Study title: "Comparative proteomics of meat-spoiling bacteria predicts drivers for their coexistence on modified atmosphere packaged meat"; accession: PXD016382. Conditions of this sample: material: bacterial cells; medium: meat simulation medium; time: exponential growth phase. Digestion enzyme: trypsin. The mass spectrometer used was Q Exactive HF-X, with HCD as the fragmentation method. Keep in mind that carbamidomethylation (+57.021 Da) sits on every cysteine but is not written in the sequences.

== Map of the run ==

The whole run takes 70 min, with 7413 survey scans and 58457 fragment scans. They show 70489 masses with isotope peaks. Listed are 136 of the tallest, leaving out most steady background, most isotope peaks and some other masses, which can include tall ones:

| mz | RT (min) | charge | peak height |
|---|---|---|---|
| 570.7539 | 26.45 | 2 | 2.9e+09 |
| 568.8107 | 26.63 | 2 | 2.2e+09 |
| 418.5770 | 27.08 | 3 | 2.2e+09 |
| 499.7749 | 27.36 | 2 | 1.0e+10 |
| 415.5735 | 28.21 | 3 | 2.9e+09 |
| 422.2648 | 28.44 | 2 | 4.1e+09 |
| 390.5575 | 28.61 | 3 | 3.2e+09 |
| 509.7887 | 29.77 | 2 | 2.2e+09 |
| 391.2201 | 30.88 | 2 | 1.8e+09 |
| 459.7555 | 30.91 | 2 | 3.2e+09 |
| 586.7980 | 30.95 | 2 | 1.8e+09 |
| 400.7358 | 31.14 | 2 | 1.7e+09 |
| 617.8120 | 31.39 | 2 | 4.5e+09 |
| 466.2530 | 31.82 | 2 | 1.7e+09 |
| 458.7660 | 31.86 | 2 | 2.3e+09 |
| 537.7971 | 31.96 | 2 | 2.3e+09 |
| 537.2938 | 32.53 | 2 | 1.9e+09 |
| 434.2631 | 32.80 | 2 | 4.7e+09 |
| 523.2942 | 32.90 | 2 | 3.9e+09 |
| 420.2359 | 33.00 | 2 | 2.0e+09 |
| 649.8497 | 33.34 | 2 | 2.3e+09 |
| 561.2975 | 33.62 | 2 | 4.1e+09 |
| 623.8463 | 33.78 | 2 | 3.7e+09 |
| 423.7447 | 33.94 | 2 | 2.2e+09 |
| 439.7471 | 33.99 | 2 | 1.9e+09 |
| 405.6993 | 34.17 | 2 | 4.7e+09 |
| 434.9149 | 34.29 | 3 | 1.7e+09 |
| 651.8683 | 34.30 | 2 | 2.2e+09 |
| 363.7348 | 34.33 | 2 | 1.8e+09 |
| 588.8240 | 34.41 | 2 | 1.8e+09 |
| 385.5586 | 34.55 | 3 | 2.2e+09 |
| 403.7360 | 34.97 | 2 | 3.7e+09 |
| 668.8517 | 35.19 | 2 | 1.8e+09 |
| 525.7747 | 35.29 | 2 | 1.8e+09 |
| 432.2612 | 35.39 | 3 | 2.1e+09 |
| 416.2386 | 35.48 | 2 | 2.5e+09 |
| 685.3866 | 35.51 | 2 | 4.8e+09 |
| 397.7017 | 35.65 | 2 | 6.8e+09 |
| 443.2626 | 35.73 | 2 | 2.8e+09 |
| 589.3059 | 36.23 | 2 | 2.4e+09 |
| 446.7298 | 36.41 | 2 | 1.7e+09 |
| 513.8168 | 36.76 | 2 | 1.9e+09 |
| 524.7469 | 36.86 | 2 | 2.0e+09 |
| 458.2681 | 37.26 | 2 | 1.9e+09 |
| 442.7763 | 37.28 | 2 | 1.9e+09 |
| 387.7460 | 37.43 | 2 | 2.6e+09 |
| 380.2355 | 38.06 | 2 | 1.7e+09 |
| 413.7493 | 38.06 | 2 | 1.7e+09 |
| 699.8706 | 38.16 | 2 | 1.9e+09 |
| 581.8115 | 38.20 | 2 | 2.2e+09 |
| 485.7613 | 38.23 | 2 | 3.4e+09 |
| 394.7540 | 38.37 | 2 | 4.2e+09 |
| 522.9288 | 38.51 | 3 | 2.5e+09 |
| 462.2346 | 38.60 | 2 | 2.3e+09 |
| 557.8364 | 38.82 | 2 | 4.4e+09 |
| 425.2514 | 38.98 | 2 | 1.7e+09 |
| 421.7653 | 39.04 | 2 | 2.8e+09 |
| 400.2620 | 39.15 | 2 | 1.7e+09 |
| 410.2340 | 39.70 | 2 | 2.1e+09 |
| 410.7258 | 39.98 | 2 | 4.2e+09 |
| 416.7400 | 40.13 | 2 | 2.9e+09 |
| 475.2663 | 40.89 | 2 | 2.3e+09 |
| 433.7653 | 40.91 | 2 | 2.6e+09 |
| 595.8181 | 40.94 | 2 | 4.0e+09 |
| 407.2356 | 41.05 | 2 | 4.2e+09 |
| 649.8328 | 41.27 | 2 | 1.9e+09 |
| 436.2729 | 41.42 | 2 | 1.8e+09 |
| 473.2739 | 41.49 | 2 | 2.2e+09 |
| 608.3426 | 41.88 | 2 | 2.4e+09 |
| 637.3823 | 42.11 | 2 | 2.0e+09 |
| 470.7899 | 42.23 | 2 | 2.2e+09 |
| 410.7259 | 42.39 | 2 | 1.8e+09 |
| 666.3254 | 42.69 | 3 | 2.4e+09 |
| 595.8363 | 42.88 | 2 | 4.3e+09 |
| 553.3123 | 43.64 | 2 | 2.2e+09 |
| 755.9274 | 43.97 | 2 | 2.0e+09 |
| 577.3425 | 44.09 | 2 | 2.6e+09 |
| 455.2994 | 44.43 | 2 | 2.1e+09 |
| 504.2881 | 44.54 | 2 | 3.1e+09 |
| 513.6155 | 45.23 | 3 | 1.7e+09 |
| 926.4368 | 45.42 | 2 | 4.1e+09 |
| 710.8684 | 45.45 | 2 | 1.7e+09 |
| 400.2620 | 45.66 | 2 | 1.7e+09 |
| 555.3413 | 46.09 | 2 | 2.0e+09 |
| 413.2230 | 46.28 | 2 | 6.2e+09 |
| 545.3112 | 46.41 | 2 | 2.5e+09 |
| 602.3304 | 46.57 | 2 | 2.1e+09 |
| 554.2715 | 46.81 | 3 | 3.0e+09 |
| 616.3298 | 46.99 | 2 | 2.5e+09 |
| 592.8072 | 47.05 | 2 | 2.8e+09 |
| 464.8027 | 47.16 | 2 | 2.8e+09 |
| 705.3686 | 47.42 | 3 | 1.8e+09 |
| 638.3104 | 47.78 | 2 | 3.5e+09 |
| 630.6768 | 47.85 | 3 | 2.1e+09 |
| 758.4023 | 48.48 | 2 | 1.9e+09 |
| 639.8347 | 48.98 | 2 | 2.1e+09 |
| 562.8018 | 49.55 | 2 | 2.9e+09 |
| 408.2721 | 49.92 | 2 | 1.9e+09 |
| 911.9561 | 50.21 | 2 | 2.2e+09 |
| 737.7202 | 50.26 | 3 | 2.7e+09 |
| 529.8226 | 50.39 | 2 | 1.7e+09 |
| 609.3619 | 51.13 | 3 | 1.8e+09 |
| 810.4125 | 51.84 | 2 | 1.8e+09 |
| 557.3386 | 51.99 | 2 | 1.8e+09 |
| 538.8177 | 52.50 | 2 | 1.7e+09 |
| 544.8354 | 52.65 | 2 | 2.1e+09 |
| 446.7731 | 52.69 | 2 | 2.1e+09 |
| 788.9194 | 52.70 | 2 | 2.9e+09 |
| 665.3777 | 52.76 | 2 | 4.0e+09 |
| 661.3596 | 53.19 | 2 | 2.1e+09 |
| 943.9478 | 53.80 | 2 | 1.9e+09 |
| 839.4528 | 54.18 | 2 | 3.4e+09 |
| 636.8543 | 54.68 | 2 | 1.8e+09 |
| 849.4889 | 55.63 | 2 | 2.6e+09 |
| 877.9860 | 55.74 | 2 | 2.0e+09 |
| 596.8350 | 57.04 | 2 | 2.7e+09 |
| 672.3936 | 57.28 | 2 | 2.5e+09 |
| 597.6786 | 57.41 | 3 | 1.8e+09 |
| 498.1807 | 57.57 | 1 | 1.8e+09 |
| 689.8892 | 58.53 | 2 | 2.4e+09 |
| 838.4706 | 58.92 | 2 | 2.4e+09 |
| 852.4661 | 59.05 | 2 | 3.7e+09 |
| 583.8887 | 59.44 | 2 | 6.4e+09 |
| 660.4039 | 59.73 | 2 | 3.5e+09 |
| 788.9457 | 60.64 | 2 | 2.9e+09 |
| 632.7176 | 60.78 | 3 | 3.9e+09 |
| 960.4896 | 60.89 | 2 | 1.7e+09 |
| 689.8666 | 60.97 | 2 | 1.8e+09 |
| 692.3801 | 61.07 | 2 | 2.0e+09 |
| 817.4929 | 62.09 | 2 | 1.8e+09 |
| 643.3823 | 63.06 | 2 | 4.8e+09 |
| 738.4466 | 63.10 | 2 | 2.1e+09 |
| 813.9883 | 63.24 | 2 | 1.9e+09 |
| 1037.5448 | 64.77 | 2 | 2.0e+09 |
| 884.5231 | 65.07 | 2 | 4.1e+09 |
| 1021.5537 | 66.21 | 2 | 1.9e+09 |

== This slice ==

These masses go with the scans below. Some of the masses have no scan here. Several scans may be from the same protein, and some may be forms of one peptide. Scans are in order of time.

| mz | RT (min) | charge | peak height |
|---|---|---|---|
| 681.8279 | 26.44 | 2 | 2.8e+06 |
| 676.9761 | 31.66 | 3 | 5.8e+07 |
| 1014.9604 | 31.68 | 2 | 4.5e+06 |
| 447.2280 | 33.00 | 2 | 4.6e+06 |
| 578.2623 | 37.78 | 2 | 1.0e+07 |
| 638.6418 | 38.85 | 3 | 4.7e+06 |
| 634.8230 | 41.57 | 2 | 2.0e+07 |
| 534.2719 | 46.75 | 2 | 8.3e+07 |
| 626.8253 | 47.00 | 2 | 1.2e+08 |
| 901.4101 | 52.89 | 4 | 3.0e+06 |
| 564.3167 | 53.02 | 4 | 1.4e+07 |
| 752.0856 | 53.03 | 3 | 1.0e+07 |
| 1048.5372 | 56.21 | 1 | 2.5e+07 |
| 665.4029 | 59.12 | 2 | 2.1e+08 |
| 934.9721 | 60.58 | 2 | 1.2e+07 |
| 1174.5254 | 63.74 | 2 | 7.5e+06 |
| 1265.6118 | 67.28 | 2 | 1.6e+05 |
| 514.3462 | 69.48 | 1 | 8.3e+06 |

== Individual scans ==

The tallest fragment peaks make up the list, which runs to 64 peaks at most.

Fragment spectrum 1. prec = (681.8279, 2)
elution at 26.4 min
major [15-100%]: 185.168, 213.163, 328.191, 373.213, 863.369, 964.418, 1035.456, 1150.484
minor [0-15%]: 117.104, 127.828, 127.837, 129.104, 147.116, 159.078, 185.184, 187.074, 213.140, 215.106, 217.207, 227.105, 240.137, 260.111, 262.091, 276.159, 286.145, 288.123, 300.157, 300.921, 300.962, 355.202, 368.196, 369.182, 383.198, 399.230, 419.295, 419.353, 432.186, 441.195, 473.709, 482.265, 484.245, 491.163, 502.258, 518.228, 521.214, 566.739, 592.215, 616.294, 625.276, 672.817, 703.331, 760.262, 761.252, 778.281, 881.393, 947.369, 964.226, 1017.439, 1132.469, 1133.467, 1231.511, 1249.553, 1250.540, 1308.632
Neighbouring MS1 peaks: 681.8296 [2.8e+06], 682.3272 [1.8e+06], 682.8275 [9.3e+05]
Putative peptide: IVDATCSNEPEK
Reliability: very high
Other contenders: none in contention
Peak labels: 129.104: y1-H2O | 147.116: y1 | 159.078: internal DA-CO | 185.168: a2 | 187.074: internal DA | 213.163: b2 | 215.106: internal VD | 227.105: internal EP | 262.091: internal TC | 276.159: y2 | 286.145: internal VDA | 288.123: internal DAT | 328.191: b3 | 355.202: y3-H2O | 373.213: y3 | 399.230: b4 | 432.186: y7²⁺ | 473.709: y8-H2O²⁺ | 482.265: b5-H2O | 484.245: y4-H2O | 491.163: internal CSNE | 502.258: y4 | 518.228: y9²⁺ | 566.739: y10-H2O²⁺ | 625.276: y11²⁺ | 672.817: prec-H2O²⁺ | 703.331: y6 | 863.369: y7 | 964.418: y8 | 1017.439: y9-H2O | 1035.456: y9 | 1132.469: y10-H2O | 1133.467: y10-NH3 | 1150.484: y10 | 1249.553: y11

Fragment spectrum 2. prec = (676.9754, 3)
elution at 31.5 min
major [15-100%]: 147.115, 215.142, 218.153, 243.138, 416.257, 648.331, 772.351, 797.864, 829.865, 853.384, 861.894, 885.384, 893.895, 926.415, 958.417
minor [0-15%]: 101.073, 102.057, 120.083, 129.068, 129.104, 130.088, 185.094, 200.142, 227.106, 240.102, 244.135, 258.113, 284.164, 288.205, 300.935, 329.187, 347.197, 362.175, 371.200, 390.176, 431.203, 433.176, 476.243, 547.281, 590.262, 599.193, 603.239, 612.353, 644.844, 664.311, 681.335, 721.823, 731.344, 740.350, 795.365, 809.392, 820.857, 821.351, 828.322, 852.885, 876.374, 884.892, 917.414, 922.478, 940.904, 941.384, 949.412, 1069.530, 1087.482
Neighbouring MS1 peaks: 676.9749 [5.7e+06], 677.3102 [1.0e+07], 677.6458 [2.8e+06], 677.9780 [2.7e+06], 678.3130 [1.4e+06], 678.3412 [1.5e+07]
Putative peptide: IEQDTDRDNFM[Oxidation]TAEEAK
Reliability: very high
Other contenders: none in contention
Peak labels: 101.073: Q immonium | 102.057: E immonium | 120.083: F immonium | 129.104: y1-H2O | 130.088: y1-NH3 | 147.115: y1 | 200.142: y2-H2O | 215.142: a2 | 218.153: y2 | 240.102: internal EQ-H2O | 243.138: b2 | 258.113: internal EQ | 329.187: y3-H2O | 347.197: y3 | 371.200: b3 | 476.243: y4 | 547.281: y5 | 648.331: y6 | 664.311: y11²⁺ | 721.823: y12²⁺ | 740.350: y13-CH4SO²⁺ | 772.351: y13²⁺ | 795.365: y7 | 797.864: y14-CH4SO²⁺ | 820.857: y14-H2O²⁺ | 821.351: y14-NH3²⁺ | 829.865: y14²⁺ | 861.894: y15-CH4SO²⁺ | 884.892: y15-H2O²⁺ | 885.384: y15-NH3²⁺ | 893.895: y15²⁺ | 926.415: y16-CH4SO²⁺ | 949.412: y16-H2O²⁺ | 958.417: y16²⁺ | 1087.482: b9

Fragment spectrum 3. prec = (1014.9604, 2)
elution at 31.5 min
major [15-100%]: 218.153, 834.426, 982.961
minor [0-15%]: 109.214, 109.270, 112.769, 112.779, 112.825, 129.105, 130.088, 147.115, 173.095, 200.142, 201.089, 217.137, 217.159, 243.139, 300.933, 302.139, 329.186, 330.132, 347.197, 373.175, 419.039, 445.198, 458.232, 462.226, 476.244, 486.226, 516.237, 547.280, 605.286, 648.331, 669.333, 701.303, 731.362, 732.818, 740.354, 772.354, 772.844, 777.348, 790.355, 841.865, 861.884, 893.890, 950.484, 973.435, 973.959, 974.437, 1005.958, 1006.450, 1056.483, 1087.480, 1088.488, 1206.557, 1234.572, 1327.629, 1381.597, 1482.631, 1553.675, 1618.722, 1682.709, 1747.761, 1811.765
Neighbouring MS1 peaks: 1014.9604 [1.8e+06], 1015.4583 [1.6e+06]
The same neutral mass as scan 2, at another charge and at about the same time. Shared peaks include scan 2's y1, y2, y3, y4, y5, y6, y13²⁺ and y15²⁺.
Putative peptide: IEQDTDRDNFM[Oxidation]TAEEAK
Reliability: very high
Other contenders: none in contention
Peak labels: 129.105: y1-H2O | 130.088: y1-NH3 | 147.115: y1 | 200.142: y2-H2O | 218.153: y2 | 243.139: b2 | 302.139: internal TAE | 329.186: y3-H2O | 330.132: internal AEE | 347.197: y3 | 458.232: y4-H2O | 476.244: y4 | 486.226: b4 | 547.280: y5 | 648.331: y6 | 732.818: b12-H2O²⁺ | 740.354: y13-CH4SO²⁺ | 772.354: y13²⁺ | 777.348: b13²⁺ | 841.865: b14²⁺ | 893.890: y15²⁺ | 973.435: b8 | 974.437: b8 13C | 982.961: prec-CH4SO²⁺ | 1005.958: prec-H2O²⁺ | 1006.450: prec-NH3²⁺ | 1056.483: y9 | 1087.480: b9 | 1088.488: b9 13C | 1381.597: b11 | 1482.631: b12 | 1553.675: b13 | 1618.722: b14-CH4SO | 1682.709: b14 | 1747.761: b15-CH4SO | 1811.765: b15

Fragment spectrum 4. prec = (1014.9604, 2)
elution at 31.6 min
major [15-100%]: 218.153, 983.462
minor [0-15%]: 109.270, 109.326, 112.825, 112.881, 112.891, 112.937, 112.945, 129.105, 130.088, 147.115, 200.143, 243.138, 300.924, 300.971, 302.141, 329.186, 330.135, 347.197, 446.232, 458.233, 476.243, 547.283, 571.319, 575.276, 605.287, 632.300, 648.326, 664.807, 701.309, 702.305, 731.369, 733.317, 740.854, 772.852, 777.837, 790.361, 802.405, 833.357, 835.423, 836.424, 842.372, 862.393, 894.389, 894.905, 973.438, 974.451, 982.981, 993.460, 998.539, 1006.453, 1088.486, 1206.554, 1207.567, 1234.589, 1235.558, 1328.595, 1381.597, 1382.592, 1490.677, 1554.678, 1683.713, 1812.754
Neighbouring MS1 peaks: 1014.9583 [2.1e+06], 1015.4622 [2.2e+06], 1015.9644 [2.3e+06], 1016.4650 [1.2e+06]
Same precursor as scan 3 and at about the same time. The peaks in common include that scan's b8, b11, y1, y2, y3, y4, y5 and y6.
Putative peptide: IEQDTDRDNFM[Oxidation]TAEEAK
Reliability: very high
Other contenders: none in contention
Peak labels: 129.105: y1-H2O | 130.088: y1-NH3 | 147.115: y1 | 200.143: y2-H2O | 218.153: y2 | 243.138: b2 | 329.186: y3-H2O | 347.197: y3 | 458.233: y4-H2O | 476.243: y4 | 547.283: y5 | 648.326: y6 | 702.305: b6 | 731.369: y7-CH4SO | 733.317: b12-NH3²⁺ | 833.357: b14-NH3²⁺ | 973.438: b8 | 1006.453: prec-NH3²⁺ | 1381.597: b11 | 1382.592: b11 13C

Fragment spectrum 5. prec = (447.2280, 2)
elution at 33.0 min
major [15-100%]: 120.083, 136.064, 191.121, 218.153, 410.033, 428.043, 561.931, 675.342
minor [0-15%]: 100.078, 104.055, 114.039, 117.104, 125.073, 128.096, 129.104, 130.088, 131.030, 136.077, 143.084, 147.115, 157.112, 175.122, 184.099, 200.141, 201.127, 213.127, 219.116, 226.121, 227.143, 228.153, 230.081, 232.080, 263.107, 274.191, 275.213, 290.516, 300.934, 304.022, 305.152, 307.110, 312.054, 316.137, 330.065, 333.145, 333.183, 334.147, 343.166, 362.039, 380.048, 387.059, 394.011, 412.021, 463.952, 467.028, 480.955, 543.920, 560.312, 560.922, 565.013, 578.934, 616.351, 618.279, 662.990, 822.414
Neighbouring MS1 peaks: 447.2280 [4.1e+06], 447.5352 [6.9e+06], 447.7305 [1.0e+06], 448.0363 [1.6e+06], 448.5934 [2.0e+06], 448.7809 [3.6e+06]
Putative peptide: AFDNIN[Deamidated]AK
Reliability: very high
Other contenders: none in contention
Peak labels: 120.083: F immonium | 129.104: y1-H2O | 130.088: y1-NH3 | 147.115: y1 | 191.121: a2 | 200.141: y2-H2O | 201.127: y2-NH3 | 218.153: y2 | 219.116: b2 | 316.137: b3-H2O | 333.183: y3 | 334.147: b3 | 343.166: internal DNI | 560.312: y5 | 675.342: y6 | 822.414: y7

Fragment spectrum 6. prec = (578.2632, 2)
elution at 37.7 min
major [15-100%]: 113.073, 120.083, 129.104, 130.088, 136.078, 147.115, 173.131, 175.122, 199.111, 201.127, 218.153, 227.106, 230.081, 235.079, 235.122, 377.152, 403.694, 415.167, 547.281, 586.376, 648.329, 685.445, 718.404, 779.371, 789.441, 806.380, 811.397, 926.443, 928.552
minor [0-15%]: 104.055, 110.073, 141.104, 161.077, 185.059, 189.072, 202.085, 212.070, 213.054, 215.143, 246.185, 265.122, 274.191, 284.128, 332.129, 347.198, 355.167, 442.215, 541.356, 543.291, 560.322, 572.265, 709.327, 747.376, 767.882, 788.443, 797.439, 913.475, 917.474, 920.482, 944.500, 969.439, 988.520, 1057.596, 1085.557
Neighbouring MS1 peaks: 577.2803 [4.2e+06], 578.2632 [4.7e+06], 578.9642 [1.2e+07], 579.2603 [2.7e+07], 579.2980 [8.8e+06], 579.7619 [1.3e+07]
Compared with scan 2, this peptide measures about 873.39 Da lighter. Recurring here: scan 2's y1, y2, y3, y5 and y6.
Putative peptide: DNFMTAEEAK
Reliability: very high
Other contenders: none in contention
Peak labels: 104.055: M immonium | 120.083: F immonium | 129.104: y1-H2O | 130.088: y1-NH3 | 147.115: y1 | 201.127: y2-NH3 | 202.085: a2 | 212.070: b2-H2O | 213.054: b2-NH3 | 218.153: y2 | 230.081: b2 | 347.198: y3 | 377.152: b3 | 547.281: y5 | 648.329: y6 | 779.371: y7 | 926.443: y8

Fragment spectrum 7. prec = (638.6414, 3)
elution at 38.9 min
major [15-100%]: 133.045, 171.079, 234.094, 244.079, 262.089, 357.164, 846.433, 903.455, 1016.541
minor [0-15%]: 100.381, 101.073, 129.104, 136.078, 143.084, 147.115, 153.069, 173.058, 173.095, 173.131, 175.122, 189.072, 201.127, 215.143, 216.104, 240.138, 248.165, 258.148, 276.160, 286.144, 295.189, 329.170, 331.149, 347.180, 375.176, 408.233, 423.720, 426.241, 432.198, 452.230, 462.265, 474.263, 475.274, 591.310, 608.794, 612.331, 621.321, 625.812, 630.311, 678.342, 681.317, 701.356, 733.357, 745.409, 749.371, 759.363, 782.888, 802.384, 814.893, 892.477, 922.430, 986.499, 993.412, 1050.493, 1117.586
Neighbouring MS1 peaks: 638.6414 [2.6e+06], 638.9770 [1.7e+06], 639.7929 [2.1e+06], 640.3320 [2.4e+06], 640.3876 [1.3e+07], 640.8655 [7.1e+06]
Putative peptide: N[Deamidated]GIYSQTVQYM[Oxidation]HSNVR
Reliability: high
Other contenders: none in contention
Peak labels: 101.073: Q immonium | 136.078: Y immonium | 173.058: b2 | 175.122: y1 | 258.148: a3 | 286.144: b3 | 475.274: y4 | 612.331: y5 | 625.812: y10²⁺ | 701.356: y12-CH4SO²⁺ | 733.357: y12²⁺ | 759.363: y6 | 782.888: y13-CH4SO²⁺ | 814.893: y13²⁺ | 922.430: y7 | 986.499: y8-CH4SO | 1050.493: y8

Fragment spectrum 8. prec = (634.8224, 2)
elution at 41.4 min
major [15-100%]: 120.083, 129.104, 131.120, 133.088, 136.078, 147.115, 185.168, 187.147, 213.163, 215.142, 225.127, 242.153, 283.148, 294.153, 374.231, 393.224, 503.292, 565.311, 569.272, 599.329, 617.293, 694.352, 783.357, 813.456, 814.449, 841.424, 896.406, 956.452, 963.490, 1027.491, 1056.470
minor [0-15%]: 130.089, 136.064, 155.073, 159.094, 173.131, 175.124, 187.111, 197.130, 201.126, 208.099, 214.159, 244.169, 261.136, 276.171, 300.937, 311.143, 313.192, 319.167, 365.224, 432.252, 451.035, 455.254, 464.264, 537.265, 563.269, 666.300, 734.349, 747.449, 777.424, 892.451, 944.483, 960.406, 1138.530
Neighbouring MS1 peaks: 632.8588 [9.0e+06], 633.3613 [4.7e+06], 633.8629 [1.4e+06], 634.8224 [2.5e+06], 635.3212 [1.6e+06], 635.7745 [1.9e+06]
Putative peptide: LQADFETAVM[Oxidation]K
Reliability: very high
Other contenders: none in contention
Peak labels: 120.083: F immonium | 129.104: y1-H2O | 130.089: y1-NH3 | 147.115: y1 | 214.159: a2 | 225.127: b2-NH3 | 242.153: b2 | 294.153: y2 | 313.192: b3 | 393.224: y3 | 464.264: y4 | 565.311: y5 | 569.272: y10-H2O²⁺ | 694.352: y6 | 777.424: y7-CH4SO | 841.424: y7 | 892.451: y8-CH4SO | 956.452: y8 | 963.490: y9-CH4SO | 1027.491: y9 | 1138.530: y10-NH3

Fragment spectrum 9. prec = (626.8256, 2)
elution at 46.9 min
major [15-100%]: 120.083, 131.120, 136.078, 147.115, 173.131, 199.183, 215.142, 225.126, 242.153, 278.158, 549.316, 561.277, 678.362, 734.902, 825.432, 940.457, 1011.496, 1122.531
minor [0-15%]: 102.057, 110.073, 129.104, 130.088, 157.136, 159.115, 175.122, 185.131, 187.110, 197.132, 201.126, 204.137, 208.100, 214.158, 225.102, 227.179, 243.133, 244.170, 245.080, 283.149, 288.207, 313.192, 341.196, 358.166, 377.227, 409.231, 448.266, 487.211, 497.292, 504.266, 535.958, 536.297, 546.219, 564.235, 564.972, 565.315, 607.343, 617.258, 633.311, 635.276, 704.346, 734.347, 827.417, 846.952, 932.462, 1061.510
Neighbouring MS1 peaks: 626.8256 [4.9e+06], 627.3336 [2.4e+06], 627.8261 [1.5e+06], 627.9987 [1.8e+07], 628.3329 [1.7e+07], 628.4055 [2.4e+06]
Compared with scan 8, this peptide measures about 15.99 Da lighter. Recurring here: that scan's b2, b3 and y1. Shifted by that mass: that scan's y2 to 278.158, y3 to 377.227, y4 to 448.266, y5 to 549.316, y6 to 678.362.
Putative peptide: LQADFETAVMK
Reliability: very high
Other contenders: none in contention
Peak labels: 102.057: E immonium | 120.083: F immonium | 129.104: y1-H2O | 130.088: y1-NH3 | 147.115: y1 | 214.158: a2 | 225.126: b2-NH3 | 242.153: b2 | 278.158: y2 | 313.192: b3 | 377.227: y3 | 448.266: y4 | 549.316: y5 | 561.277: y10-H2O²⁺ | 678.362: y6 | 825.432: y7 | 940.457: y8 | 1011.496: y9 | 1122.531: y10-NH3

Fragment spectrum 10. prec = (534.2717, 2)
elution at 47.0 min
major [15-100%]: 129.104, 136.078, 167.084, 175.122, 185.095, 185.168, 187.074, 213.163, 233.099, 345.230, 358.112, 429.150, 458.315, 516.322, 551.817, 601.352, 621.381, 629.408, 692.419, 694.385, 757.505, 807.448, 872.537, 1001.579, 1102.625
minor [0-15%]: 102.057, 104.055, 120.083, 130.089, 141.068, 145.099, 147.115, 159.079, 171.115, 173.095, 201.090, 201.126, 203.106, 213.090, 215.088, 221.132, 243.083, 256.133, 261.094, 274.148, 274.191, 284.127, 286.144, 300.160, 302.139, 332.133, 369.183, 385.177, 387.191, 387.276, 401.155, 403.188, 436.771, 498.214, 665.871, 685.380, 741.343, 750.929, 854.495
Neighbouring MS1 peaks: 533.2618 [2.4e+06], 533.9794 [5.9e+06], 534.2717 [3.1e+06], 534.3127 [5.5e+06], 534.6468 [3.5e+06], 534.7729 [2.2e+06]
Putative peptide: EMDAYIGLR
Reliability: very high
Other contenders: none in contention
Peak labels: 102.057: a1 | 104.055: M immonium | 136.078: Y immonium | 175.122: y1 | 233.099: a2 | 243.083: b2-H2O | 261.094: b2 | 345.230: y3 | 358.112: b3-H2O | 429.150: b4-H2O | 458.315: y4 | 621.381: y5 | 692.419: y6 | 807.448: y7
Likely also present: VLGEVTEDKLEIVR, 3+, precursor 533.98. Ions: 213.163: b2 | 274.191: y2 | 387.276: y3 | 516.322: y4 | 629.408: y5 | 757.505: y6 | 872.537: y7 | 1001.579: y8 | 1102.625: y9

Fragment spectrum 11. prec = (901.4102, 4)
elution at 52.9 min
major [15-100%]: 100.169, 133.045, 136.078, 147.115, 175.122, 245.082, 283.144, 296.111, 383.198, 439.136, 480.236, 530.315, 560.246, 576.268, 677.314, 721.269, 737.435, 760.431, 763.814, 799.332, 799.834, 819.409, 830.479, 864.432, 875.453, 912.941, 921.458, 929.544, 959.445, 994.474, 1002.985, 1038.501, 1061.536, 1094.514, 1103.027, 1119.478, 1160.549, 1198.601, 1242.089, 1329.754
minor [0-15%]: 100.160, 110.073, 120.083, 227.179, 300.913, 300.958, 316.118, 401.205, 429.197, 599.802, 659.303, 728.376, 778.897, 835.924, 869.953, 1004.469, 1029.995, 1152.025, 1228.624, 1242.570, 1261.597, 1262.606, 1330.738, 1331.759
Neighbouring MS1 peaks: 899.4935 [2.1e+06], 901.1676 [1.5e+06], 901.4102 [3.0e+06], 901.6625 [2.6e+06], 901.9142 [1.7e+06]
Putative peptide: GSFHFTPGQCYDEAYNGNTSGIHWDMVNIQR picked at isotope +1
Reliability: high
Other contenders: none in contention
Peak labels: 110.073: H immonium | 120.083: F immonium | 133.045: C(cam) immonium | 136.078: Y immonium | 175.122: y1 | 245.082: internal DE | 283.144: internal PGQ | 316.118: internal DEA | 429.197: b4 | 439.136: internal CYD | 530.315: y4 | 560.246: b10²⁺ | 576.268: b5 | 599.802: y9²⁺ | 659.303: b6-H2O | 677.314: b6 | 721.269: internal PGQCYD | 728.376: y12²⁺ | 760.431: y6 | 763.814: b13²⁺ | 778.897: y13²⁺ | 799.332: b14²⁺ | 799.834: b14²⁺ 13C | 835.924: y14²⁺ | 864.432: y15²⁺ | 875.453: y7 | 912.941: y16-NH3²⁺ | 921.458: y16²⁺ | 959.445: b9 | 994.474: y17-NH3²⁺ | 1002.985: y17²⁺ | 1029.995: y18-NH3²⁺ | 1038.501: y18²⁺ | 1061.536: y8 | 1094.514: y19-NH3²⁺ | 1103.027: y19²⁺ | 1119.478: b10 | 1152.025: y20-NH3²⁺ | 1160.549: y20²⁺ | 1198.601: y9

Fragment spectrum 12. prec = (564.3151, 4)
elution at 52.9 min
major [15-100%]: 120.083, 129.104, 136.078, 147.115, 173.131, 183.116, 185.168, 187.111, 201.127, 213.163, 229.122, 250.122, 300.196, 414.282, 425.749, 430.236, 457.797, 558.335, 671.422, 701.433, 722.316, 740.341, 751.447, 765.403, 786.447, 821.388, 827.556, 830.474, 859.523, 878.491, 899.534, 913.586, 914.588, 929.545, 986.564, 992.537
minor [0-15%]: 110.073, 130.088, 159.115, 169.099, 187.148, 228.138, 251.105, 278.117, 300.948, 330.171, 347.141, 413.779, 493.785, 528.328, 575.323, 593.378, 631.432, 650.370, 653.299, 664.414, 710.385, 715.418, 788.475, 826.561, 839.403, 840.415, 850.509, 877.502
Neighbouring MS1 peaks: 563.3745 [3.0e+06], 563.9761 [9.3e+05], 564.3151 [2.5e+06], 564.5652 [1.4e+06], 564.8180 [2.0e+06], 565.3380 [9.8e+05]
Putative peptide: LDTLAHNLINYSIDLKPGEK
Reliability: very high
Other contenders: none in contention
Peak labels: 110.073: H immonium | 129.104: y1-H2O | 130.088: y1-NH3 | 136.078: Y immonium | 147.115: y1 | 201.127: a2 | 229.122: b2 | 330.171: b3 | 430.236: y4 | 493.785: y9²⁺ | 558.335: y5 | 575.323: y10²⁺ | 671.422: y6 | 765.403: b7 | 786.447: y7 | 878.491: b8 | 899.534: y8 | 986.564: y9

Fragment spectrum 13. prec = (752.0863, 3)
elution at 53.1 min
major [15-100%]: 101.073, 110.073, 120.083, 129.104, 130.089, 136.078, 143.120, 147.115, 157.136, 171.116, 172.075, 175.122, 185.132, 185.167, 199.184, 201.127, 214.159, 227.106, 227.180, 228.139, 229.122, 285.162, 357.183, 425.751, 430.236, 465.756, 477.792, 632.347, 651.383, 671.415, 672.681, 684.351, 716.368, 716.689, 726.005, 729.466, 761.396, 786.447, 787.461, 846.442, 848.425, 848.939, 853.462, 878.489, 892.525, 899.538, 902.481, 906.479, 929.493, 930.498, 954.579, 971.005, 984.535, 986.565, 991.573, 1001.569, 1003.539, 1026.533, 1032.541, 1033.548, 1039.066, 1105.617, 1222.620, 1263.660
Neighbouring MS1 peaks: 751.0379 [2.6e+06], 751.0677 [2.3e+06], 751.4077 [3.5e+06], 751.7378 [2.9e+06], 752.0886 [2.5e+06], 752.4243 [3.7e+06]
The same neutral mass as scan 12, at another charge and at about the same time. Shared peaks include scan 12's b2, b8, y1, y4, y6, y7, y8 and y9.
Putative peptide: LDTLAHNLINYSIDLKPGEK
Reliability: very high
Other contenders: none in contention
Peak labels: 110.073: H immonium | 129.104: y1-H2O | 130.089: y1-NH3 | 136.078: Y immonium | 147.115: y1 | 201.127: a2 | 229.122: b2 | 430.236: y4 | 632.347: y11²⁺ | 671.415: y6 | 786.447: y7 | 878.489: b8 | 899.538: y8 | 986.565: y9 | 991.573: b9 | 1105.617: b10 | 1263.660: y11

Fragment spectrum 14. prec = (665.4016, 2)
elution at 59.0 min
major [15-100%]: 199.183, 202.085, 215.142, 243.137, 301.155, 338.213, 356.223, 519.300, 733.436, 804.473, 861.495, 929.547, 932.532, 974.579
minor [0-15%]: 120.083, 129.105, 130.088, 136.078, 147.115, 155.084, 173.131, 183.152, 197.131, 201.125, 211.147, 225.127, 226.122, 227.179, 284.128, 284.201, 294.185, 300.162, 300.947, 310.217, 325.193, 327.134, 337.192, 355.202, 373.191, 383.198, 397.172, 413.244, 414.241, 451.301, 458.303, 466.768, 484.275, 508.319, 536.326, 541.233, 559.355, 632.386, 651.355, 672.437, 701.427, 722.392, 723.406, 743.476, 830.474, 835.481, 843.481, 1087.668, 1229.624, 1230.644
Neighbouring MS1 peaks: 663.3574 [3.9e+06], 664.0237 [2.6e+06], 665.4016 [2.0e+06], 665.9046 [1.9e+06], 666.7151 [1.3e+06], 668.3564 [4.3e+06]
Putative peptide: ELLLGATLPQFK
Reliability: very high
Other contenders: none in contention
Peak labels: 120.083: F immonium | 129.105: y1-H2O | 130.088: y1-NH3 | 147.115: y1 | 183.152: internal LP-CO | 199.183: internal LL-CO | 211.147: internal LP | 215.142: a2 | 225.127: b2-H2O | 226.122: internal PQ | 227.179: internal LL | 243.137: b2 | 284.201: internal LLG | 294.185: y2 | 338.213: b3-H2O | 356.223: b3 | 373.191: internal PQF | 451.301: b4-H2O | 508.319: b5-H2O | 519.300: y4 | 632.386: y5 | 733.436: y6 | 804.473: y7 | 843.481: y8-H2O | 861.495: y8 | 974.579: y9 | 1087.668: y10

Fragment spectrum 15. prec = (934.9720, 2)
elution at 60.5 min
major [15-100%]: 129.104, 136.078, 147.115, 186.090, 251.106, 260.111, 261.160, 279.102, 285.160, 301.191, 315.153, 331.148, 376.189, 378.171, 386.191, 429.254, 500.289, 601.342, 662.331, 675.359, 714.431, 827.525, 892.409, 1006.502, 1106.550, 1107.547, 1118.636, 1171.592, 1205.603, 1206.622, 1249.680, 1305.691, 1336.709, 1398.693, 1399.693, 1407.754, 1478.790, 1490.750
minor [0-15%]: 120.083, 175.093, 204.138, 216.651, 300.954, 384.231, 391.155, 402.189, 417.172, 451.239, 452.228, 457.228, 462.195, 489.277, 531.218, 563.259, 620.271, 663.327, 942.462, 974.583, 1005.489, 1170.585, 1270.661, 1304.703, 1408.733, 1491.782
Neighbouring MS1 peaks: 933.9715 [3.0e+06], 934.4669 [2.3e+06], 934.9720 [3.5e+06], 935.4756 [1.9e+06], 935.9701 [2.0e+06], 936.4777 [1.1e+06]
Putative peptide: AMGMAASMGSFLLTAGAPGK
Reliability: very high
Other contenders: none in contention
Peak labels: 120.083: F immonium | 129.104: y1-H2O | 147.115: y1 | 175.093: a2 | 204.138: y2 | 260.111: b3 | 301.191: y3 | 331.148: internal GMAA | 391.155: b4 | 429.254: y5 | 462.195: b5 | 500.289: y6 | 601.342: y7 | 714.431: y8 | 974.583: y10 | 1118.636: y12 | 1249.680: y13 | 1336.709: y14 | 1407.754: y15 | 1478.790: y16

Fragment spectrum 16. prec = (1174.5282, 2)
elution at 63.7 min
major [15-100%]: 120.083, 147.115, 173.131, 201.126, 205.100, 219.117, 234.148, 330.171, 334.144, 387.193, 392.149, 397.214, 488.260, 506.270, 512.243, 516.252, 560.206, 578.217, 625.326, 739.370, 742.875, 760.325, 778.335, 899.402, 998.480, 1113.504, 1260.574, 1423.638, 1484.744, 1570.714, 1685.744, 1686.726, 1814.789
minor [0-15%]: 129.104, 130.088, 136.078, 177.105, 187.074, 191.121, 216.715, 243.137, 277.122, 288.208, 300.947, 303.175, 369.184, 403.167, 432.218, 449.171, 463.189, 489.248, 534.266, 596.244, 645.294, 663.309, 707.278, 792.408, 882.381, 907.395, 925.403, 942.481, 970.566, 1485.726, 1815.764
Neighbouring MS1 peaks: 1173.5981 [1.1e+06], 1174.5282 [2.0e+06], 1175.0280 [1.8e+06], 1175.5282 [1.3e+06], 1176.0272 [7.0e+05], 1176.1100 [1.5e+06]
Putative peptide: SLEGFEDFYFDVCNLDYSK
Reliability: very high
Other contenders: none in contention
Peak labels: 120.083: F immonium | 129.104: y1-H2O | 130.088: y1-NH3 | 136.078: Y immonium | 147.115: y1 | 173.131: a2 | 177.105: internal GF-CO | 187.074: internal EG | 201.126: b2 | 205.100: internal GF | 234.148: y2 | 243.137: internal LE | 277.122: internal FE | 330.171: b3 | 334.144: internal EGF | 369.184: b4-H2O | 387.193: b4 | 392.149: internal FED | 397.214: y3 | 449.171: internal GFED | 463.189: internal EGFE | 506.270: a5 | 512.243: y4 | 516.252: b5-H2O | 534.266: b5 | 625.326: y5 | 645.294: b6-H2O | 663.309: b6 | 739.370: y6 | 760.325: b7-H2O | 778.335: b7 | 882.381: y7-NH3 | 899.402: y7 | 907.395: b8-H2O | 925.403: b8 | 998.480: y8 | 1113.504: y9 | 1260.574: y10 | 1423.638: y11 | 1570.714: y12 | 1685.744: y13 | 1814.789: y14

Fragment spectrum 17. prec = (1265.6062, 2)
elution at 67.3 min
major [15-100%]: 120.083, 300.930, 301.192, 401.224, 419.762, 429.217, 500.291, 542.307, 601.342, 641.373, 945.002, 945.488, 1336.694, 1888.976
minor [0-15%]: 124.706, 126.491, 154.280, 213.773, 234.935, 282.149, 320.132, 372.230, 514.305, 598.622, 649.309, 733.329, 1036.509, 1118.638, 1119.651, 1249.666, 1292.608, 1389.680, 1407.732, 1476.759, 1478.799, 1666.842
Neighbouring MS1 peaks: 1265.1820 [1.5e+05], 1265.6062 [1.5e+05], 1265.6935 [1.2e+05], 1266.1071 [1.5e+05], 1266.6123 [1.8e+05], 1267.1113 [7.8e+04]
Against scan 15, this peptide measures about 661.27 Da heavier. Recurring here: that scan's y3, y6, y7, y12, y13, y14, y15 and y16.
Putative peptide: ADVQTM[Oxidation]AMGMAASMGSFLLTAGAPGK
Reliability: high
Other contenders: none in contention
Peak labels: 120.083: F immonium | 301.192: y3 | 320.132: internal TM[Oxidation]A | 372.230: y4 | 500.291: y6 | 601.342: y7 | 733.329: b7 | 1118.638: y12 | 1119.651: y12 13C | 1249.666: y13 | 1336.694: y14 | 1407.732: y15 | 1478.799: y16 | 1666.842: y18

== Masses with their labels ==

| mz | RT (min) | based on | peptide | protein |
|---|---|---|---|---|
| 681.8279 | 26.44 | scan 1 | IVDATCSNEPEK | Aminopeptidase (A0A1D2L015) |
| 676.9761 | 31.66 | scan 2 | IEQDTDRDNFM[Oxidation]TAEEAK | clpP |
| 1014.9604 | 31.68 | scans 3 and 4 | IEQDTDRDNFM[Oxidation]TAEEAK | clpP |
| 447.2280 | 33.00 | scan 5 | AFDNIN[Deamidated]AK | Aminopeptidase (A0A1D2L015) |
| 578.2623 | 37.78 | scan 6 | DNFMTAEEAK | clpP |
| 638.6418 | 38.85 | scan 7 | N[Deamidated]GIYSQTVQYM[Oxidation]HSNVR | Aminopeptidase (A0A1D2L015) |
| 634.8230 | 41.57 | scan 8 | LQADFETAVM[Oxidation]K | Aminopeptidase (A0A1D2L015) |
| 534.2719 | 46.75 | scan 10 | EMDAYIGLR | Aminopeptidase (A0A1D2L015) |
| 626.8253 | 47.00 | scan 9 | LQADFETAVMK | Aminopeptidase (A0A1D2L015) |
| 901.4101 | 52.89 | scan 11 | GSFHFTPGQCYDEAYNGNTSGIHWDMVNIQR picked at isotope +1 | Aminopeptidase (A0A1D2L015) |
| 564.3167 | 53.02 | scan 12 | LDTLAHNLINYSIDLKPGEK | Aminopeptidase (A0A1D2L015) |
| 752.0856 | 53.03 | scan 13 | LDTLAHNLINYSIDLKPGEK | Aminopeptidase (A0A1D2L015) |
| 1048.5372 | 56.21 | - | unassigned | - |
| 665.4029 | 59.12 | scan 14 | ELLLGATLPQFK | Aminopeptidase (A0A1D2L015) |
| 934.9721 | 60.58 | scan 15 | AMGMAASMGSFLLTAGAPGK | clpP |
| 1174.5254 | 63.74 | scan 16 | SLEGFEDFYFDVCNLDYSK | Aminopeptidase (A0A1D2L015) |
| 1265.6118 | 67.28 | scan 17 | ADVQTM[Oxidation]AMGMAASMGSFLLTAGAPGK | clpP |
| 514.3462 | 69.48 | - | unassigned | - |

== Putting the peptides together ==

- Scans 1, 5, 7, 8, 9, 10, 11, 12, 13, 14 and 16: 9 peptides of Aminopeptidase (BTBSAS_200005, A0A1D2L015). These scans cover residues 6-25, 64-103, 111-126, 149-167, 255-266 and 306-336 of its 371 residues.
- Scans 2, 3, 4, 6, 15 and 17: 4 peptides of ATP-dependent Clp protease proteolytic subunit (clpP, A0A1D2LGV8). These scans cover residues 86-111 and 165-181 of its 197 residues.